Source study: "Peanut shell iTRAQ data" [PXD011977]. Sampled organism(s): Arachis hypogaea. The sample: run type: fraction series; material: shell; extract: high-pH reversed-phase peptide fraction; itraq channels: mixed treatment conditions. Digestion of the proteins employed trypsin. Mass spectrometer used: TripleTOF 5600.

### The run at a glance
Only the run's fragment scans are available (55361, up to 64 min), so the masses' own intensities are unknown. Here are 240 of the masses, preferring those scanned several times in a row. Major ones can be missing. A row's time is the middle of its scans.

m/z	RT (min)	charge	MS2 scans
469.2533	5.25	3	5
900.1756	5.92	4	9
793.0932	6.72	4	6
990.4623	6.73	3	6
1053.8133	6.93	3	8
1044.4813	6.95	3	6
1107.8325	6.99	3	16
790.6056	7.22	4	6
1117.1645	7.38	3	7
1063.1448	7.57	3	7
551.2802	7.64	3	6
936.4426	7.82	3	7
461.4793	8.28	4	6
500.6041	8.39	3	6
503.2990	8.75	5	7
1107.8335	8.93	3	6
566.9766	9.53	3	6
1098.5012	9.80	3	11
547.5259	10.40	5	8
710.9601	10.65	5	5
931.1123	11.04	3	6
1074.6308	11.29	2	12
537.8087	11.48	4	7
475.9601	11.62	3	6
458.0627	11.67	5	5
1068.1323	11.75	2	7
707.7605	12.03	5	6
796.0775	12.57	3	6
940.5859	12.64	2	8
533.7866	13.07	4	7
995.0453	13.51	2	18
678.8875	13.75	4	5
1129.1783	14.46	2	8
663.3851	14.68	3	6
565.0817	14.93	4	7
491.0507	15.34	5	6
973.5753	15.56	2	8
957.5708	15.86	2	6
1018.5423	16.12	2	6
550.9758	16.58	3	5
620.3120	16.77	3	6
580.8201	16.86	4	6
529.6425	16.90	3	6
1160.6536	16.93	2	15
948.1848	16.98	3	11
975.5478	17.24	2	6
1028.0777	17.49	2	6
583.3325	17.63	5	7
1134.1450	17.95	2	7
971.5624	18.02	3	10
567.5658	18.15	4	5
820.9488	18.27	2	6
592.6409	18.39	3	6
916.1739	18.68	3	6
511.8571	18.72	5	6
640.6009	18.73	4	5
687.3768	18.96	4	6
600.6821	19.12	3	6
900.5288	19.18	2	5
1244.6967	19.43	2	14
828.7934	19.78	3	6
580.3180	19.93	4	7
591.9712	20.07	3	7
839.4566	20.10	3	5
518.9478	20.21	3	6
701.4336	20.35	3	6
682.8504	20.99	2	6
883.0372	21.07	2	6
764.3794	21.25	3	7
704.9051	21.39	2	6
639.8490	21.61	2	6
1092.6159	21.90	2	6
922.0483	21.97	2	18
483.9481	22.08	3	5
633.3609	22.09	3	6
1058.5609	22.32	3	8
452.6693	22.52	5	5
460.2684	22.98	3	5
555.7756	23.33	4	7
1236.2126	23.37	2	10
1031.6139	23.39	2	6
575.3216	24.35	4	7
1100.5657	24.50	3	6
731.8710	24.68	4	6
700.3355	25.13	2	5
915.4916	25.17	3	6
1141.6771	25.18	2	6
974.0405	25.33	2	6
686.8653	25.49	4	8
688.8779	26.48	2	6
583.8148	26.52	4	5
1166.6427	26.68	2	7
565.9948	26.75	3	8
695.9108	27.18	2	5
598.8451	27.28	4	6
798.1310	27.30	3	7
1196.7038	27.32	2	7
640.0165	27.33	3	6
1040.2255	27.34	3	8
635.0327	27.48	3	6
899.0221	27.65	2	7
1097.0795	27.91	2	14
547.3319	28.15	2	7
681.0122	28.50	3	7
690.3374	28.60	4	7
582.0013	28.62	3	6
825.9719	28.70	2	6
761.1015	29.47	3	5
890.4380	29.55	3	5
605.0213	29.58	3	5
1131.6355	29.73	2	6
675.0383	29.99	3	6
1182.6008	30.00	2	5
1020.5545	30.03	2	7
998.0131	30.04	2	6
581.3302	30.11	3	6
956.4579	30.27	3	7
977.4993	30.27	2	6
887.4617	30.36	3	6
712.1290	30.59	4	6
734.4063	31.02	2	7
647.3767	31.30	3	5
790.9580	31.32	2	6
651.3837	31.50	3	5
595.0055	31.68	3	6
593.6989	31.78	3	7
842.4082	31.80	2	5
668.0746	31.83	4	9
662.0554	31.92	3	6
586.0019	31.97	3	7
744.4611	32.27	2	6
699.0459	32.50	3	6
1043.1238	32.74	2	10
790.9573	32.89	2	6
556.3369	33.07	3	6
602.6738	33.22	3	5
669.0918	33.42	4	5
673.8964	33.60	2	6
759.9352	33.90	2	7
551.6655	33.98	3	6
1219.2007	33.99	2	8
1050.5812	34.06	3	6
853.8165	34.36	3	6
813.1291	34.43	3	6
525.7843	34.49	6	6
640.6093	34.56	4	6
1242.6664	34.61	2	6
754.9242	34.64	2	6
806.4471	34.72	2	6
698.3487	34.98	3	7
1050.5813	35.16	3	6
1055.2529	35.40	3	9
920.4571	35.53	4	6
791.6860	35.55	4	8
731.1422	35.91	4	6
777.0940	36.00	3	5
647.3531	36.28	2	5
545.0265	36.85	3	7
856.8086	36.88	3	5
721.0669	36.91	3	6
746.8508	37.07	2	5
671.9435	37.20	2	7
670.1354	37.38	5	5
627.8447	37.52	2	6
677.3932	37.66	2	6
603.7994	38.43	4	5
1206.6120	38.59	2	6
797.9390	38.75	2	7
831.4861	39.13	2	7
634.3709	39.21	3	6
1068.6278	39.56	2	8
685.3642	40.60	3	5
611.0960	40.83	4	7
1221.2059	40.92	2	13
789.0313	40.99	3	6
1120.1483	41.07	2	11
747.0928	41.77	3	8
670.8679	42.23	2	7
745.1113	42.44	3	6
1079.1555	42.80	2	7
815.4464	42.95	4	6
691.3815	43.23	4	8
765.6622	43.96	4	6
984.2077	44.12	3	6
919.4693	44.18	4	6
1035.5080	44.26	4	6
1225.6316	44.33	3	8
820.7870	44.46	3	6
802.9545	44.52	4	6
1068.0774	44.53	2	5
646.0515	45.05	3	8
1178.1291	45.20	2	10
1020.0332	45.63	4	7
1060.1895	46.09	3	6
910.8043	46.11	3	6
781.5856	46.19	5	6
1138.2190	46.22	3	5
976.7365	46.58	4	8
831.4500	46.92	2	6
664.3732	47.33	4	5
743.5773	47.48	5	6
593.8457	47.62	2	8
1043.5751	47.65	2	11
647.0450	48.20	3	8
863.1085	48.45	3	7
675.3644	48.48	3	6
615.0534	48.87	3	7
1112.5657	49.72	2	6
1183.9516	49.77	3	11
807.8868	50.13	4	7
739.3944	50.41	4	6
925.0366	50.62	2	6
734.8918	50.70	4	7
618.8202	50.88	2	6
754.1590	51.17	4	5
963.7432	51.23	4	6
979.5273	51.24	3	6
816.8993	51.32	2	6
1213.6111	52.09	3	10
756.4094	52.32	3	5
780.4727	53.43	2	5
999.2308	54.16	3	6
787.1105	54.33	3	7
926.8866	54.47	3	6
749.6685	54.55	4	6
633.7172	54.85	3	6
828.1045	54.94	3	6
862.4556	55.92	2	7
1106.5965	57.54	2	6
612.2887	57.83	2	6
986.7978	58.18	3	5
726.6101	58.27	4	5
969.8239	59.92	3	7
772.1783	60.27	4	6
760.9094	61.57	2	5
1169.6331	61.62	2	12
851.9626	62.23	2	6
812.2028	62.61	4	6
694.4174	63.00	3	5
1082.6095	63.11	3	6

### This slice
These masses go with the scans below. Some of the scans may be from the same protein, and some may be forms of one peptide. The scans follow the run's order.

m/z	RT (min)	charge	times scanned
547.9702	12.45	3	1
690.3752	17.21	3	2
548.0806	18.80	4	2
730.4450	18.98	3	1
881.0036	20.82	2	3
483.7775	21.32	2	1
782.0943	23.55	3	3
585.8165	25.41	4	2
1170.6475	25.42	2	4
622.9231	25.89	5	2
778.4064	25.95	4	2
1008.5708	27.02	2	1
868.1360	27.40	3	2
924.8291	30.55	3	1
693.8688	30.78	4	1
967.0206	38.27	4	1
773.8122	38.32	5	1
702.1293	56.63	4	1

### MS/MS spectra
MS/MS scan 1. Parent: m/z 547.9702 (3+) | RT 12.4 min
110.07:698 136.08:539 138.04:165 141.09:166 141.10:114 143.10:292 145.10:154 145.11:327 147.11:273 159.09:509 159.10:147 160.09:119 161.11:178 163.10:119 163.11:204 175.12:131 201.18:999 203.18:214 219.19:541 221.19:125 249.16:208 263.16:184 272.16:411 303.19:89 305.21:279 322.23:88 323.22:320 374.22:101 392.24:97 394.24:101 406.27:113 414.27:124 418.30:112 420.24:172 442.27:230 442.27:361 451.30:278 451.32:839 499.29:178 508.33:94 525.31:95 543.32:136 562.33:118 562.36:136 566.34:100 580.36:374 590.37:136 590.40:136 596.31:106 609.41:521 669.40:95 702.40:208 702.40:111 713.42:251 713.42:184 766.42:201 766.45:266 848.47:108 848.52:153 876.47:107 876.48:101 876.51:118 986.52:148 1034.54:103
Peak labels:
* 451.32 = y1
* 580.36 = y2
* 766.45 = y3
* 986.52 = y5
* 442.27 = b1
* 543.32 = b2
* 272.16 = b2²⁺
* 713.42 = b4
* 876.48 = b5
* 596.31 = b7²⁺
* 562.36 = y2-H2O
* 525.31 = b2-H2O
* 263.16 = b2-H2O²⁺
* 414.27 = a1
* 110.07 = imm. H
* 136.08 = imm. Y
* 159.09 = imm. W
Matches:
- [iTRAQ8plex]-HTLGYWEK[iTRAQ8plex] (confidence 99%)

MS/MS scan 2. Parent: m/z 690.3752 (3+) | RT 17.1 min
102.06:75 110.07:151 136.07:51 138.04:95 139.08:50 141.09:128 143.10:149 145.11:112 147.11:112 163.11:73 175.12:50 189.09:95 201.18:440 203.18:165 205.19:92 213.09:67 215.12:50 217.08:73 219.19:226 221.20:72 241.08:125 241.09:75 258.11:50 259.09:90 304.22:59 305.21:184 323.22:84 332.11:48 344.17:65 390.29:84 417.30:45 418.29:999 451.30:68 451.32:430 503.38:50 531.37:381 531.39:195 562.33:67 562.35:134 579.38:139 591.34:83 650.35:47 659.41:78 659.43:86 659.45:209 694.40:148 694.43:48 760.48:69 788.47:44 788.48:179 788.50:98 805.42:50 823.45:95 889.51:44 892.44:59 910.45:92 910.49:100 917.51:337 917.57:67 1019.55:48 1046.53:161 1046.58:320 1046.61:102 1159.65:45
Peak labels:
* 451.32 = y1
* 579.38 = y2
* 694.40 = y3
* 823.45 = y4
* 910.49 = y5
* 418.29 = b1
* 531.37 = b2
* 659.45 = b3
* 788.48 = b4
* 917.51 = b5
* 1046.58 = b6
* 1159.65 = b7
* 562.35 = y2-NH3
* 805.42 = y4-H2O
* 503.38 = a2
* 189.09 = int(SE-CO)
* 217.08 = int(SE)
* 241.08 = int(EE-H2O)
* 258.11 = int(QE)
* 259.09 = int(EE)
* 332.11 = int(SED)
* 102.06 = imm. E
Matches:
- [iTRAQ8plex]-LIQEEELSEDQK[iTRAQ8plex] (confidence 99%)

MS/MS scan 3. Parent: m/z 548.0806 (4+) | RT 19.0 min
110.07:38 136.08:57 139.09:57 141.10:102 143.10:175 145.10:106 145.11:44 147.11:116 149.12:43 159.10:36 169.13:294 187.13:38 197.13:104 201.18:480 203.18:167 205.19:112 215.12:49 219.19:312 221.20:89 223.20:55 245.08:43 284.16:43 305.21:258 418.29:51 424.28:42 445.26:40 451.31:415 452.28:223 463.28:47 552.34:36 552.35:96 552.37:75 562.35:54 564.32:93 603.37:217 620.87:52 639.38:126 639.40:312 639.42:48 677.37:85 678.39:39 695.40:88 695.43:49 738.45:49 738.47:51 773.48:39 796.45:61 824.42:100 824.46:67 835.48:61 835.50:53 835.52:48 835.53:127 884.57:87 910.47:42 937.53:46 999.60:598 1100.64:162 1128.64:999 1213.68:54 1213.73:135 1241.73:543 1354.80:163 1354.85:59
Peak labels:
* 451.31 = y1
* 552.35 = y2
* 639.40 = y3
* 738.47 = y4
* 835.52 = y5
* 452.28 = b1
* 884.57 = b2
* 999.60 = b3
* 1128.64 = b4
* 1241.73 = b5
* 1354.80 = b6
* 424.28 = a1
* 1100.64 = a4
* 1213.73 = a5
* 169.13 = int(PV-CO)
* 197.13 = int(PV)
* 245.08 = int(DE)
* 284.16 = int(PVS)
* 677.37 = int(K[iTRAQ8plex]DE)
* 305.21 = tag ion
Matches:
- [iTRAQ8plex]-FK[iTRAQ8plex]DEIIPVSTK[iTRAQ8plex] (confidence 99%)

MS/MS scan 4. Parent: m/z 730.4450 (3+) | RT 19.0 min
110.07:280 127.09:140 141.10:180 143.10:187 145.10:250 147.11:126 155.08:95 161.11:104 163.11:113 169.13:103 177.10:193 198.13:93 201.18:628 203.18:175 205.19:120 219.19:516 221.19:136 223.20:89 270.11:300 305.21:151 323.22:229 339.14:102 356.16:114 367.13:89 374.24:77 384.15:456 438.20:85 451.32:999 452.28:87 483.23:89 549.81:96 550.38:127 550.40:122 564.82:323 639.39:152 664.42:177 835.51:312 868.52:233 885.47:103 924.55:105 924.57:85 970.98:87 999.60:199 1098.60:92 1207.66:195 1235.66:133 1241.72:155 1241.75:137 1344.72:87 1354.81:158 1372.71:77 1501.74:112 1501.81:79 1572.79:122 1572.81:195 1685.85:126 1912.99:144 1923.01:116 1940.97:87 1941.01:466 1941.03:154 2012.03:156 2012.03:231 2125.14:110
Same neutral mass as scan 3, at another charge and at about the same time. Shared peaks include scan 3's b1, b3, b5, b6, y1, y3 and y5.
Peak labels:
* 451.32 = y1
* 639.39 = y3
* 835.51 = y5
* 452.28 = b1
* 999.60 = b3
* 564.82 = b4²⁺
* 1241.72 = b5
* 1354.81 = b6
* 305.21 = tag ion
Matches:
- [iTRAQ8plex]-FK[iTRAQ8plex]DEIIPVSTK[iTRAQ8plex] (confidence 99%)

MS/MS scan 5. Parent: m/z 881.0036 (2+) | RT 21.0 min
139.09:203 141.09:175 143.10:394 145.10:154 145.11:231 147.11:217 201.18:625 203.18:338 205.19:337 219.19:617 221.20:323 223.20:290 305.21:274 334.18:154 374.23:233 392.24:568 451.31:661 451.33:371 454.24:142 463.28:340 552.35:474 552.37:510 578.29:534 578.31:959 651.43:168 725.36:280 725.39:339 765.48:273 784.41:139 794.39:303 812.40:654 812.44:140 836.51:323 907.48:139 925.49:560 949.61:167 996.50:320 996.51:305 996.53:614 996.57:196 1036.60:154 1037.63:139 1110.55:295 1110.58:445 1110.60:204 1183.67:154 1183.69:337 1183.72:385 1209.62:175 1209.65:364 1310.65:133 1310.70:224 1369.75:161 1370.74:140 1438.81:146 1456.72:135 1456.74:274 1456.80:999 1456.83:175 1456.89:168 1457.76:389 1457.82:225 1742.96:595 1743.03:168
Peak labels:
* 552.37 = y2
* 651.43 = y3
* 765.48 = y4
* 836.51 = y5
* 949.61 = y6
* 1183.69 = y8
* 1369.75 = y10
* 392.24 = b1
* 463.28 = b2
* 578.31 = b3
* 812.40 = b5
* 925.49 = b6
* 996.53 = b7
* 1110.58 = b8
* 1209.65 = b9
* 1310.70 = b10
* 794.39 = b5-H2O
* 907.48 = b6-H2O
* 784.41 = a5
* 305.21 = tag ion
Matches:
- [iTRAQ8plex]-SADFSLANVTK[iTRAQ8plex] (confidence 99%)

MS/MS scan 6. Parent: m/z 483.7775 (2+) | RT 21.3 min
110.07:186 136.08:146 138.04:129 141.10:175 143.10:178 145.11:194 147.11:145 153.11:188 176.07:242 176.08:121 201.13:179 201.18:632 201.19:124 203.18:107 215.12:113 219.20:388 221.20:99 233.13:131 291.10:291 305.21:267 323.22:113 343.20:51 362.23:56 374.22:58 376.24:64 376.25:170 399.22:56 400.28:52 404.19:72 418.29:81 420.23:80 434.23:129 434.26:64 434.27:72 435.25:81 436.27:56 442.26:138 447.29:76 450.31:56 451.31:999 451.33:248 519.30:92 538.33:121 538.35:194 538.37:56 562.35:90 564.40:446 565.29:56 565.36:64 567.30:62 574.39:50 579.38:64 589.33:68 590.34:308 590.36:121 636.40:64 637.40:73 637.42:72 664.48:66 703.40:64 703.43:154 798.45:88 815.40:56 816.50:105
Peak labels: no assignments
Matches: no peptide assigned

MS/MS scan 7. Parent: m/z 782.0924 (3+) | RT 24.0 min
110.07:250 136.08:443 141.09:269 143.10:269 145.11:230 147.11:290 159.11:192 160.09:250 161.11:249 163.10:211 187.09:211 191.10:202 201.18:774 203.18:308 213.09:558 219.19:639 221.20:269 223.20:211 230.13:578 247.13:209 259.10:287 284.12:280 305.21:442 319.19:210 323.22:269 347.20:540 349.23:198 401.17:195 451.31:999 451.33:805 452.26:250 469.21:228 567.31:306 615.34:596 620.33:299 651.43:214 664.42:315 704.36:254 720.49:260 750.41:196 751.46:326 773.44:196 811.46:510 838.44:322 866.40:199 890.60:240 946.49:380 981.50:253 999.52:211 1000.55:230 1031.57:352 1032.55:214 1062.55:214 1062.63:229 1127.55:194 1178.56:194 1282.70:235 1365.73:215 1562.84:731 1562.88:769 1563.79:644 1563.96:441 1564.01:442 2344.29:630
Peak labels:
* 451.31 = y1
* 664.42 = y3
* 751.46 = y4
* 1062.63 = y7
* 615.34 = b2
* 811.46 = b4
* 136.08 = imm. Y
* 305.21 = tag ion
Matches:
- [iTRAQ8plex]-FYPVTSPDAPDVSNVK[iTRAQ8plex] (confidence 90%)

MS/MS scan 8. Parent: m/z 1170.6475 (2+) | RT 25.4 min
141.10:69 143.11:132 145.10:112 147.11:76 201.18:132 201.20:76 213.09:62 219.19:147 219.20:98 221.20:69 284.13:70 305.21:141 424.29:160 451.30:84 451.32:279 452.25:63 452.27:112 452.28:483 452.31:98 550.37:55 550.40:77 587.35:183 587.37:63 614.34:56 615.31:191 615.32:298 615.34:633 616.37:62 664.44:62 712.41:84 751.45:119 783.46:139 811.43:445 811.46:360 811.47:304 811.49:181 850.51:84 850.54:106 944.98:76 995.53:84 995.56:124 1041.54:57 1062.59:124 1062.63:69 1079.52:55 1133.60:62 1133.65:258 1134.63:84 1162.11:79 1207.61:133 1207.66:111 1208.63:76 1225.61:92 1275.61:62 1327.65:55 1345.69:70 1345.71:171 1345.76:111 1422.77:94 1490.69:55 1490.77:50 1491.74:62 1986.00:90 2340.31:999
Peak labels:
* 451.32 = y1
* 550.40 = y2
* 664.44 = y3
* 751.45 = y4
* 850.54 = y5
* 1062.63 = y7
* 1133.65 = y8
* 1345.71 = y10
* 452.28 = b1
* 615.34 = b2
* 712.41 = b3
* 811.47 = b4
* 995.56 = b6
* 1207.61 = b8
* 1490.77 = b11
* 424.29 = a1
* 587.35 = a2
* 1162.11 = p-NH3²⁺
* 284.13 = int(PDA)
Matches:
- [iTRAQ8plex]-FYPVPSPDAPDVSNVK[iTRAQ8plex] (confidence 99%)

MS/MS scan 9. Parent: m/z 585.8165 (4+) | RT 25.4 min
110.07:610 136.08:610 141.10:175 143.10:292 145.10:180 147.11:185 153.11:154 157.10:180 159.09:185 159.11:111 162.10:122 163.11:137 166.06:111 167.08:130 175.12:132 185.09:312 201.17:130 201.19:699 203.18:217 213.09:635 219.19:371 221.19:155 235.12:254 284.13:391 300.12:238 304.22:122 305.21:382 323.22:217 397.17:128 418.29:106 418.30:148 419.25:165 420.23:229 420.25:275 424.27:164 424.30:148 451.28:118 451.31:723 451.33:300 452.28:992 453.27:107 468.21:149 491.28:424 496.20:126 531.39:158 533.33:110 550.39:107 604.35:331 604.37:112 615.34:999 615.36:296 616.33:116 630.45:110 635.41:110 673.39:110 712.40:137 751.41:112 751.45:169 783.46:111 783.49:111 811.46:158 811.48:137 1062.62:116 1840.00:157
The same neutral mass as scan 8, at another charge and at about the same time. The peaks in common include that scan's b1, b2, b3, b4, y2, y4 and y7.
Peak labels:
* 451.31 = y1
* 550.39 = y2
* 751.45 = y4
* 1062.62 = y7
* 452.28 = b1
* 615.34 = b2
* 712.40 = b3
* 811.46 = b4
* 616.33 = y9-NH3²⁺
* 783.46 = a4
* 468.21 = int(PSPDA)
* 496.20 = int(PDAPD)
* 136.08 = imm. Y
Matches:
- [iTRAQ8plex]-FYPVPSPDAPDVSNVK[iTRAQ8plex] (confidence 90%)

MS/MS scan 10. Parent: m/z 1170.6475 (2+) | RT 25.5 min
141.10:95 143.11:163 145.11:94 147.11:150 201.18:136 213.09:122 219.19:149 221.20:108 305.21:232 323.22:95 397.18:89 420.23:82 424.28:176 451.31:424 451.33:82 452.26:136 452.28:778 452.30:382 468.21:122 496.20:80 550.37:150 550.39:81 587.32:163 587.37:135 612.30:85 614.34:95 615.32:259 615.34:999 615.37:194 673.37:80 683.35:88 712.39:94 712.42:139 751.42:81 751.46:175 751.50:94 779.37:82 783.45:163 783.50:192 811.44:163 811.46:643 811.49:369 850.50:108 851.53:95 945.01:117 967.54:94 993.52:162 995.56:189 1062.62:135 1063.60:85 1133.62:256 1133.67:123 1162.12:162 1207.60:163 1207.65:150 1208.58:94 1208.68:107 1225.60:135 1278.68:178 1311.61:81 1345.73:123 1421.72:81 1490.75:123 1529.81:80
The same precursor as scan 8 and at about the same time. Recurring here: scan 8's b6, b11, y1, y2, y4, y7, y8 and y10.
Peak labels:
* 451.31 = y1
* 550.39 = y2
* 751.46 = y4
* 1062.62 = y7
* 1133.67 = y8
* 1345.73 = y10
* 673.37 = y10²⁺
* 1529.81 = y12
* 945.01 = y15²⁺
* 452.28 = b1
* 615.34 = b2
* 712.39 = b3
* 811.46 = b4
* 995.56 = b6
* 1207.65 = b8
* 1278.68 = b9
* 1490.75 = b11
* 424.28 = a1
* 1162.12 = p-NH3²⁺
* 213.09 = int(PD)
* 496.20 = int(PDAPD)
* 612.30 = int(PDVSNV)
* 305.21 = tag ion
Matches:
- [iTRAQ8plex]-FYPVPSPDAPDVSNVK[iTRAQ8plex] (confidence 99%)

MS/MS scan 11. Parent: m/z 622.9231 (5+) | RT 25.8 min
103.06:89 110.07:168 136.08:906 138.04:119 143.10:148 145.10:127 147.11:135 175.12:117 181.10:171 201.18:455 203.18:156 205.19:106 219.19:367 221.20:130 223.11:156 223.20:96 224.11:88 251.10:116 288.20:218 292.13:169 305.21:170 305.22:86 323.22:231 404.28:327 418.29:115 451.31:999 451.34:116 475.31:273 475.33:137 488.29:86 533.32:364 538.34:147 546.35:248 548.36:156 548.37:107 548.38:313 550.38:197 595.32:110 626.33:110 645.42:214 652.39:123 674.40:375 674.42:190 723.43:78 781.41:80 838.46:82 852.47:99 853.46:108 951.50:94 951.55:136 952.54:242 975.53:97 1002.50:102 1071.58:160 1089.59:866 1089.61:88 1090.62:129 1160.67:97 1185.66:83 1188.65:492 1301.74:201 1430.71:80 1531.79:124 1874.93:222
Peak labels:
* 451.31 = y1
* 548.37 = y2
* 645.42 = y3
* 323.22 = y3²⁺
* 418.29 = b1
* 533.32 = b2
* 1185.66 = b7
* 1531.79 = b10
* 1874.93 = b13
* 1002.50 = b14²⁺
* 1089.61 = y7-H2O
* 1090.62 = y7-NH3
* 781.41 = y11-H2O²⁺
* 110.07 = imm. H
* 136.08 = imm. Y
Matches:
- [iTRAQ8plex]-LDYRPVHMNTLDDEVESFPPK[iTRAQ8plex] (confidence 90%)

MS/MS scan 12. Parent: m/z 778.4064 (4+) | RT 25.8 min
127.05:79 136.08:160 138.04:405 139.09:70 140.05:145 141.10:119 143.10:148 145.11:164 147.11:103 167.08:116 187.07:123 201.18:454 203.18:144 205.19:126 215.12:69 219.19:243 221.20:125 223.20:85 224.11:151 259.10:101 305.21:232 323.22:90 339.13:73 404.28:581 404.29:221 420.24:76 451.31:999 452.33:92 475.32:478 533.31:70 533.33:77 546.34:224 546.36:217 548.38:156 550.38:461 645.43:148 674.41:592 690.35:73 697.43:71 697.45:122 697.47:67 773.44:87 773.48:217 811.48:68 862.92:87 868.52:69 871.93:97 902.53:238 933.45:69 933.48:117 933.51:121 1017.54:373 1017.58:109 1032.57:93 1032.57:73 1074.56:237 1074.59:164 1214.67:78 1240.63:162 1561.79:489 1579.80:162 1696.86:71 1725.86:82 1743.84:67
Same neutral mass as scan 11, at another charge and at about the same time. Shared peaks include that scan's b2, y1, y2, y3 and y3²⁺.
Peak labels:
* 451.31 = y1
* 548.38 = y2
* 645.43 = y3
* 323.22 = y3²⁺
* 1579.80 = y11
* 533.33 = b2
* 1561.79 = y11-H2O
* 871.93 = b12-NH3²⁺
* 136.08 = imm. Y
* 305.21 = tag ion
Matches:
- [iTRAQ8plex]-LDYRPVHMNTLDDEVESFPPK[iTRAQ8plex] (confidence 90%)

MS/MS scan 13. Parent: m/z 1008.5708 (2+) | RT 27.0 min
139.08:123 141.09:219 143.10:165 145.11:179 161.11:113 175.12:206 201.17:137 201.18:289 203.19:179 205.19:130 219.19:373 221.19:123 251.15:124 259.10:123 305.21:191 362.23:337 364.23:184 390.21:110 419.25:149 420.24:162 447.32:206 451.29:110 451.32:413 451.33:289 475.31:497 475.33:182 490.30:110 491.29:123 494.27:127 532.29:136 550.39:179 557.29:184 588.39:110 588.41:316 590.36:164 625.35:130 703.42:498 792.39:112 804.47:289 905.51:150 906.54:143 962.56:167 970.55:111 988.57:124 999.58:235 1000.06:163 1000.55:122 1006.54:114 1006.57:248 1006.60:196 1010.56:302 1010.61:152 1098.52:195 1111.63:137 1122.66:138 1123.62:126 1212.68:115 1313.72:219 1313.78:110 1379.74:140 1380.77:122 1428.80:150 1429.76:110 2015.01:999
Peak labels:
* 451.32 = y1
* 550.39 = y2
* 1010.56 = y6
* 1111.63 = y7
* 1212.68 = y8
* 1313.72 = y9
* 362.23 = b1
* 475.31 = b2
* 588.41 = b3
* 703.42 = b4
* 804.47 = b5
* 905.51 = b6
* 1006.57 = b7
* 1379.74 = b10
* 988.57 = b7-H2O
* 447.32 = a2
* 999.58 = p-H2O²⁺
* 1000.06 = p-NH3²⁺
* 305.21 = tag ion
Matches:
- [iTRAQ8plex]-GLIDTTTPFESVK[iTRAQ8plex] (confidence 99%)

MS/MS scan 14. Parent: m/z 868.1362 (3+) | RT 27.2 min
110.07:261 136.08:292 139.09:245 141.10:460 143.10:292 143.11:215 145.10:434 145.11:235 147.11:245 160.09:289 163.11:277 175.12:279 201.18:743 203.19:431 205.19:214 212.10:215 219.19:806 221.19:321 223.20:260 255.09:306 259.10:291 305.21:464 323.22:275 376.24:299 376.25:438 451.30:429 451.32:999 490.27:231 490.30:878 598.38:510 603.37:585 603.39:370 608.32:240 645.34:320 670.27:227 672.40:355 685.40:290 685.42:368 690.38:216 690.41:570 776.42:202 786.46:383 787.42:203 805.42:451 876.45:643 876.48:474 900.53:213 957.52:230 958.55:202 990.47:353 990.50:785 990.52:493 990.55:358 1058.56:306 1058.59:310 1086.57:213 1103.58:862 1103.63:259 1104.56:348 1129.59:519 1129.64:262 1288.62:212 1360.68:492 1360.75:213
Peak labels:
* 451.32 = y1
* 598.38 = y2
* 685.42 = y3
* 786.46 = y4
* 900.53 = y5
* 957.52 = y6
* 1058.59 = y7
* 376.25 = b1
* 490.30 = b2
* 603.37 = b3
* 690.41 = b4
* 876.48 = b6
* 990.52 = b7
* 1103.58 = b8
* 1360.68 = b11
* 672.40 = b4-H2O
* 787.42 = b5-H2O
* 1086.57 = b8-NH3
Matches:
- [iTRAQ8plex]-ANLSN[Deamidated]ANLEGALATGNTSFK[iTRAQ8plex] (confidence 95%)

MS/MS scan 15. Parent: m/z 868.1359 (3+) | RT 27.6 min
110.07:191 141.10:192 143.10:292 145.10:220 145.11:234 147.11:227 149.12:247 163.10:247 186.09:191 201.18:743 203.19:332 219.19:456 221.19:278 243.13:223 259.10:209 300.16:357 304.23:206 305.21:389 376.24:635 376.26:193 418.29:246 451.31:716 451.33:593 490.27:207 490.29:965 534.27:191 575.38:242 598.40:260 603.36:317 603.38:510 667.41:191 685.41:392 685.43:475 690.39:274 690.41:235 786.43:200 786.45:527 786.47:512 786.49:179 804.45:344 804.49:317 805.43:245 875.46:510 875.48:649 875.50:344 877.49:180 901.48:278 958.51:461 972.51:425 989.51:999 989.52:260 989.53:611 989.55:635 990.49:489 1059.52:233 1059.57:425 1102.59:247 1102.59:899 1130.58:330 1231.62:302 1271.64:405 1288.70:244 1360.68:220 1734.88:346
Same precursor as scan 14 and at about the same time. A modification may sit on another residue here, which would move the fragments between the two sites. Recurring here: that scan's b1, b2, b4, y1, y3 and y4.
Peak labels:
* 451.31 = y1
* 685.43 = y3
* 786.47 = y4
* 901.48 = y5
* 958.51 = y6
* 1059.57 = y7
* 1130.58 = y8
* 376.24 = b1
* 490.29 = b2
* 603.38 = b3
* 690.41 = b4
* 804.45 = b5
* 875.48 = b6
* 989.53 = b7
* 1288.70 = b10
* 667.41 = y3-H2O
* 786.45 = b5-H2O
* 972.51 = b7-NH3
* 1271.64 = b10-NH3
* 575.38 = a3
* 300.16 = int(LEG)
Matches:
- [iTRAQ8plex]-ANLSNANLEGALATGN[Deamidated]TSFK[iTRAQ8plex] (confidence 98%)

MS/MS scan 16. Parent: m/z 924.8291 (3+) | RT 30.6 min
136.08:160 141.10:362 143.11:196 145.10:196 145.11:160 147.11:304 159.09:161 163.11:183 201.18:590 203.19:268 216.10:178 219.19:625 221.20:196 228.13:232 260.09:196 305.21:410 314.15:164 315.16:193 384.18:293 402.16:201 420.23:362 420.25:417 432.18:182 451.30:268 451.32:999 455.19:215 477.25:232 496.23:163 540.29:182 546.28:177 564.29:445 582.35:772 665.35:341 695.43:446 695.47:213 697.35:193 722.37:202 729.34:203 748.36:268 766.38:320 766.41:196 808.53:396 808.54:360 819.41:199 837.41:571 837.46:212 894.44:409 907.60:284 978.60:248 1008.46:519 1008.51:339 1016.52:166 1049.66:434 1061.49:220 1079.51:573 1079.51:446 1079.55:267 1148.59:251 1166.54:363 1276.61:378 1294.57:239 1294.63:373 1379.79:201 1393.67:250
Peak labels:
* 451.32 = y1
* 582.35 = y2
* 695.43 = y3
* 808.53 = y4
* 907.60 = y5
* 1049.66 = y7
* 1379.79 = y11
* 1148.59 = y21²⁺
* 420.25 = b1
* 477.25 = b2
* 564.29 = b3
* 665.35 = b4
* 766.38 = b5
* 837.41 = b6
* 894.44 = b7
* 1008.51 = b8
* 1079.51 = b9
* 1166.54 = b10
* 1294.63 = b11
* 1393.67 = b12
* 546.28 = b3-H2O
* 819.41 = b6-H2O
* 1061.49 = b9-H2O
* 1276.61 = b11-H2O
* 228.13 = int(QV)
* 315.16 = int(SQV)
Matches:
- [iTRAQ8plex]-DGSTTAGNASQVSDGAAAVLLMK[iTRAQ8plex] (confidence 99%)

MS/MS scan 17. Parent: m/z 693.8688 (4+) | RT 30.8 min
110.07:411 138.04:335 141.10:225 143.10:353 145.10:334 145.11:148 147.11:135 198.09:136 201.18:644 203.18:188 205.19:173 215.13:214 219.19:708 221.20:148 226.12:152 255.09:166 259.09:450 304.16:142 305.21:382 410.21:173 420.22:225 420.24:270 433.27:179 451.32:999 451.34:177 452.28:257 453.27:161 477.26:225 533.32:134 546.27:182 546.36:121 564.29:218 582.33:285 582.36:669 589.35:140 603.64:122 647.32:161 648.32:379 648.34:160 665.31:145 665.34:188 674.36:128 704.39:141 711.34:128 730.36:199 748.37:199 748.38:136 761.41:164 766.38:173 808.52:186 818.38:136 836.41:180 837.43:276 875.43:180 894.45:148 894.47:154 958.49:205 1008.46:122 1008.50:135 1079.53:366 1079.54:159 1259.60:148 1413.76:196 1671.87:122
The same neutral mass as scan 16, in a different charge state and at about the same time. The peaks in common include that scan's b4, b5, b7, b8, b9, y1, y2 and y4.
Peak labels:
* 451.32 = y1
* 582.36 = y2
* 808.52 = y4
* 420.24 = b1
* 477.26 = b2
* 564.29 = b3
* 665.34 = b4
* 766.38 = b5
* 837.43 = b6
* 894.45 = b7
* 1008.50 = b8
* 1079.53 = b9
* 546.27 = b3-H2O
* 748.38 = b5-H2O
Matches:
- [iTRAQ8plex]-DGSTTAGNASQVSDGAAAVLLMK[iTRAQ8plex] (confidence 99%)

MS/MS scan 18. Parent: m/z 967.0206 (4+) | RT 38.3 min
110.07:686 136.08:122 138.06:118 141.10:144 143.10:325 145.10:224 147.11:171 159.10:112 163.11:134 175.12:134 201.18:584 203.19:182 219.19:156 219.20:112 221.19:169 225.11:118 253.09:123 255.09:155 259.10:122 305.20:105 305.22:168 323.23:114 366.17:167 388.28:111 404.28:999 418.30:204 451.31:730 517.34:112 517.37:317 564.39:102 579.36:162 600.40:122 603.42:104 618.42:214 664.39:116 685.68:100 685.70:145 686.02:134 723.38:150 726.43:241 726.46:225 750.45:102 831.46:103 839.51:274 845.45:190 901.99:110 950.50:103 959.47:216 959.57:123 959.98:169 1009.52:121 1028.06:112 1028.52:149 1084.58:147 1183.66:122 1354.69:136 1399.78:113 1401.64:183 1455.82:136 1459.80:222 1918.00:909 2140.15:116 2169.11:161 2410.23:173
Peak labels:
* 451.31 = y1
* 839.51 = y4
* 1183.66 = y7
* 404.28 = b1
* 517.37 = b2
* 618.42 = b3
* 1459.80 = b11
* 845.45 = b13²⁺
* 901.99 = b14²⁺
* 1918.00 = b15
* 1028.06 = b16²⁺
* 685.70 = b16³⁺
* 1084.58 = b17²⁺
* 723.38 = b17³⁺
* 2410.23 = b19
* 1009.52 = b25³⁺
* 600.40 = b3-H2O
* 664.39 = b10-NH3²⁺
* 950.50 = b15-H2O²⁺
* 253.09 = int(DH)
* 110.07 = imm. H
Matches:
- [iTRAQ8plex]-VITVTGTRPDDETIDHLIETGNSEQIFQK[iTRAQ8plex] (confidence 90%)

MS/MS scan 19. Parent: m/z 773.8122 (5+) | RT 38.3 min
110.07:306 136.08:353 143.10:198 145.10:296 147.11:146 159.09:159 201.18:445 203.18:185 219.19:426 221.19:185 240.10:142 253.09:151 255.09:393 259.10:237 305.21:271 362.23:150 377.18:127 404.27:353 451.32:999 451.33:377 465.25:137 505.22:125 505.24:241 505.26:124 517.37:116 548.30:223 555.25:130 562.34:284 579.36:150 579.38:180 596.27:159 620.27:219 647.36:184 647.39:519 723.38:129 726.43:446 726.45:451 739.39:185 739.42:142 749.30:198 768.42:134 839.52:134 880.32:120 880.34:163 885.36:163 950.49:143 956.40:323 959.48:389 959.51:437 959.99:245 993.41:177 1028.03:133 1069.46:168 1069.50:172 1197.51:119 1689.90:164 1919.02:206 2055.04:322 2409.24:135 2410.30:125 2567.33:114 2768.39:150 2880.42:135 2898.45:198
The same neutral mass as scan 18, in a different charge state and at about the same time. The peaks in common include that scan's b1, b2, b17³⁺, y1 and y4.
Peak labels:
* 451.32 = y1
* 579.38 = y2
* 726.45 = y3
* 839.52 = y4
* 404.27 = b1
* 517.37 = b2
* 1689.90 = b13
* 959.51 = b15²⁺
* 2055.04 = b16
* 1028.03 = b16²⁺
* 723.38 = b17³⁺
* 2410.30 = b19
* 2898.45 = b24
* 562.34 = y2-NH3
* 950.49 = b15-H2O²⁺
* 2880.42 = b24-H2O
* 110.07 = imm. H
* 305.21 = tag ion
Matches:
- [iTRAQ8plex]-VITVTGTRPDDETIDHLIETGNSEQIFQK[iTRAQ8plex] (confidence 90%)

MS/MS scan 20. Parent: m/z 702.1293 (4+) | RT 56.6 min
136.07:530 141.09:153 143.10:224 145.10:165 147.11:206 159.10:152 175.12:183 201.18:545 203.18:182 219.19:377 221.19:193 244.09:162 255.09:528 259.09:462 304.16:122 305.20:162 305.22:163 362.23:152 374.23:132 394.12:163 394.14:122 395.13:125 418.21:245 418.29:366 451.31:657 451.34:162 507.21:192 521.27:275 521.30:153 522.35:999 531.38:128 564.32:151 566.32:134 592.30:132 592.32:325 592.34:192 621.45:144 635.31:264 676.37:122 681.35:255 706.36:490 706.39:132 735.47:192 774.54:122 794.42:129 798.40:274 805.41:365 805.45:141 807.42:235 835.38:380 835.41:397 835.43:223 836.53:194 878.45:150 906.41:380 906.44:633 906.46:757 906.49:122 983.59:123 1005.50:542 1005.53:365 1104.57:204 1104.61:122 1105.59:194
Peak labels:
* 522.35 = y2
* 735.47 = y4
* 836.53 = y5
* 983.59 = y6
* 521.30 = b2
* 592.32 = b3
* 706.36 = b4
* 835.41 = b5
* 906.44 = b6
* 1005.53 = b7
* 1104.57 = b8
* 807.42 = a5
* 878.45 = a6
* 507.21 = int(LYDD)
* 136.07 = imm. Y
Matches:
- [iTRAQ8plex]-SEANEAVVLLYDDVFTNVAK[iTRAQ8plex] (confidence 99%)

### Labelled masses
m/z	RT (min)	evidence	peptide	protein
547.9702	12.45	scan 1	[iTRAQ8plex]-HTLGYWEK[iTRAQ8plex]	Succinate dehydrogenase [ubiquinone] flavoprotein subunit, mitochondrial (A0A444WS55)
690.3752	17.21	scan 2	[iTRAQ8plex]-LIQEEELSEDQK[iTRAQ8plex]	Protein HEAT INTOLERANT 4-like (A0A444ZXA3)
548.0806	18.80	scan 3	[iTRAQ8plex]-FK[iTRAQ8plex]DEIIPVSTK[iTRAQ8plex]	acetyl-CoA C-acyltransferase (A0A445EC89)
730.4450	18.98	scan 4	[iTRAQ8plex]-FK[iTRAQ8plex]DEIIPVSTK[iTRAQ8plex]	acetyl-CoA C-acyltransferase (A0A445EC89)
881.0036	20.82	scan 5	[iTRAQ8plex]-SADFSLANVTK[iTRAQ8plex]	Thylakoid lumenal 15 kDa protein (A0A444ZW84)
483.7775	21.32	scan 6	no label	-
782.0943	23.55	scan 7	[iTRAQ8plex]-FYPVTSPDAPDVSNVK[iTRAQ8plex]	Protein HEAT INTOLERANT 4-like (A0A444ZXA3)
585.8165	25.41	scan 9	[iTRAQ8plex]-FYPVPSPDAPDVSNVK[iTRAQ8plex]	a variant or close relative of Protein HEAT INTOLERANT 4-like (A0A444ZXA3)
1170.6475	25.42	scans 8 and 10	[iTRAQ8plex]-FYPVPSPDAPDVSNVK[iTRAQ8plex]	a variant or close relative of Protein HEAT INTOLERANT 4-like (A0A444ZXA3)
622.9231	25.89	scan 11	[iTRAQ8plex]-LDYRPVHMNTLDDEVESFPPK[iTRAQ8plex]	Succinate dehydrogenase [ubiquinone] flavoprotein subunit, mitochondrial (A0A444WS55)
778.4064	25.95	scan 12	[iTRAQ8plex]-LDYRPVHMNTLDDEVESFPPK[iTRAQ8plex]	Succinate dehydrogenase [ubiquinone] flavoprotein subunit, mitochondrial (A0A444WS55)
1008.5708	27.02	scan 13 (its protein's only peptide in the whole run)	[iTRAQ8plex]-GLIDTTTPFESVK[iTRAQ8plex]	Protein WEAK CHLOROPLAST MOVEMENT UNDER BLUE LIGHT 1 (A0A445BS41) (rests on one peptide)
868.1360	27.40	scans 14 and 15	[iTRAQ8plex]-ANLSNANLEGALATGN[Deamidated]TSFK[iTRAQ8plex]	Thylakoid lumenal 15 kDa protein (A0A444ZW84)
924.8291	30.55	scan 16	[iTRAQ8plex]-DGSTTAGNASQVSDGAAAVLLMK[iTRAQ8plex]	acetyl-CoA C-acyltransferase (A0A445EC89)
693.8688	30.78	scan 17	[iTRAQ8plex]-DGSTTAGNASQVSDGAAAVLLMK[iTRAQ8plex]	acetyl-CoA C-acyltransferase (A0A445EC89)
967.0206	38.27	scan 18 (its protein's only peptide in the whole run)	[iTRAQ8plex]-VITVTGTRPDDETIDHLIETGNSEQIFQK[iTRAQ8plex]	t-SNARE coiled-coil homology domain-containing protein (A0A444Y6V3) (rests on one peptide)
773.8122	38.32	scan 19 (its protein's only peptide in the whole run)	[iTRAQ8plex]-VITVTGTRPDDETIDHLIETGNSEQIFQK[iTRAQ8plex]	t-SNARE coiled-coil homology domain-containing protein (A0A444Y6V3) (rests on one peptide)
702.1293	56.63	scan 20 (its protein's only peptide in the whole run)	[iTRAQ8plex]-SEANEAVVLLYDDVFTNVAK[iTRAQ8plex]	EF-hand domain-containing protein (A0A445CP21) (rests on one peptide)

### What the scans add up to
- Scans 1, 11 and 12: 2 peptides of Succinate dehydrogenase [ubiquinone] flavoprotein subunit, mitochondrial (Ahy_Scaffold1g106774, A0A444WS55). These scans cover residues 598-605 and 610-630 of its 634 residues.
- Scans 2, 7, 8, 9 and 10: 3 peptides of Protein HEAT INTOLERANT 4-like (Ahy_B03g063484, A0A444ZXA3) or of its close relatives.
- Scans 3, 4, 16 and 17: 2 peptides of acetyl-CoA C-acyltransferase (Ahy_A02g007440, A0A445EC89). These scans cover residues 239-249 and 288-310 of its 443 residues.
- Scans 5, 14 and 15: 2 peptides of Thylakoid lumenal 15 kDa protein (Ahy_B03g063062, A0A444ZW84). These scans cover residues 144-174 of its 218 residues.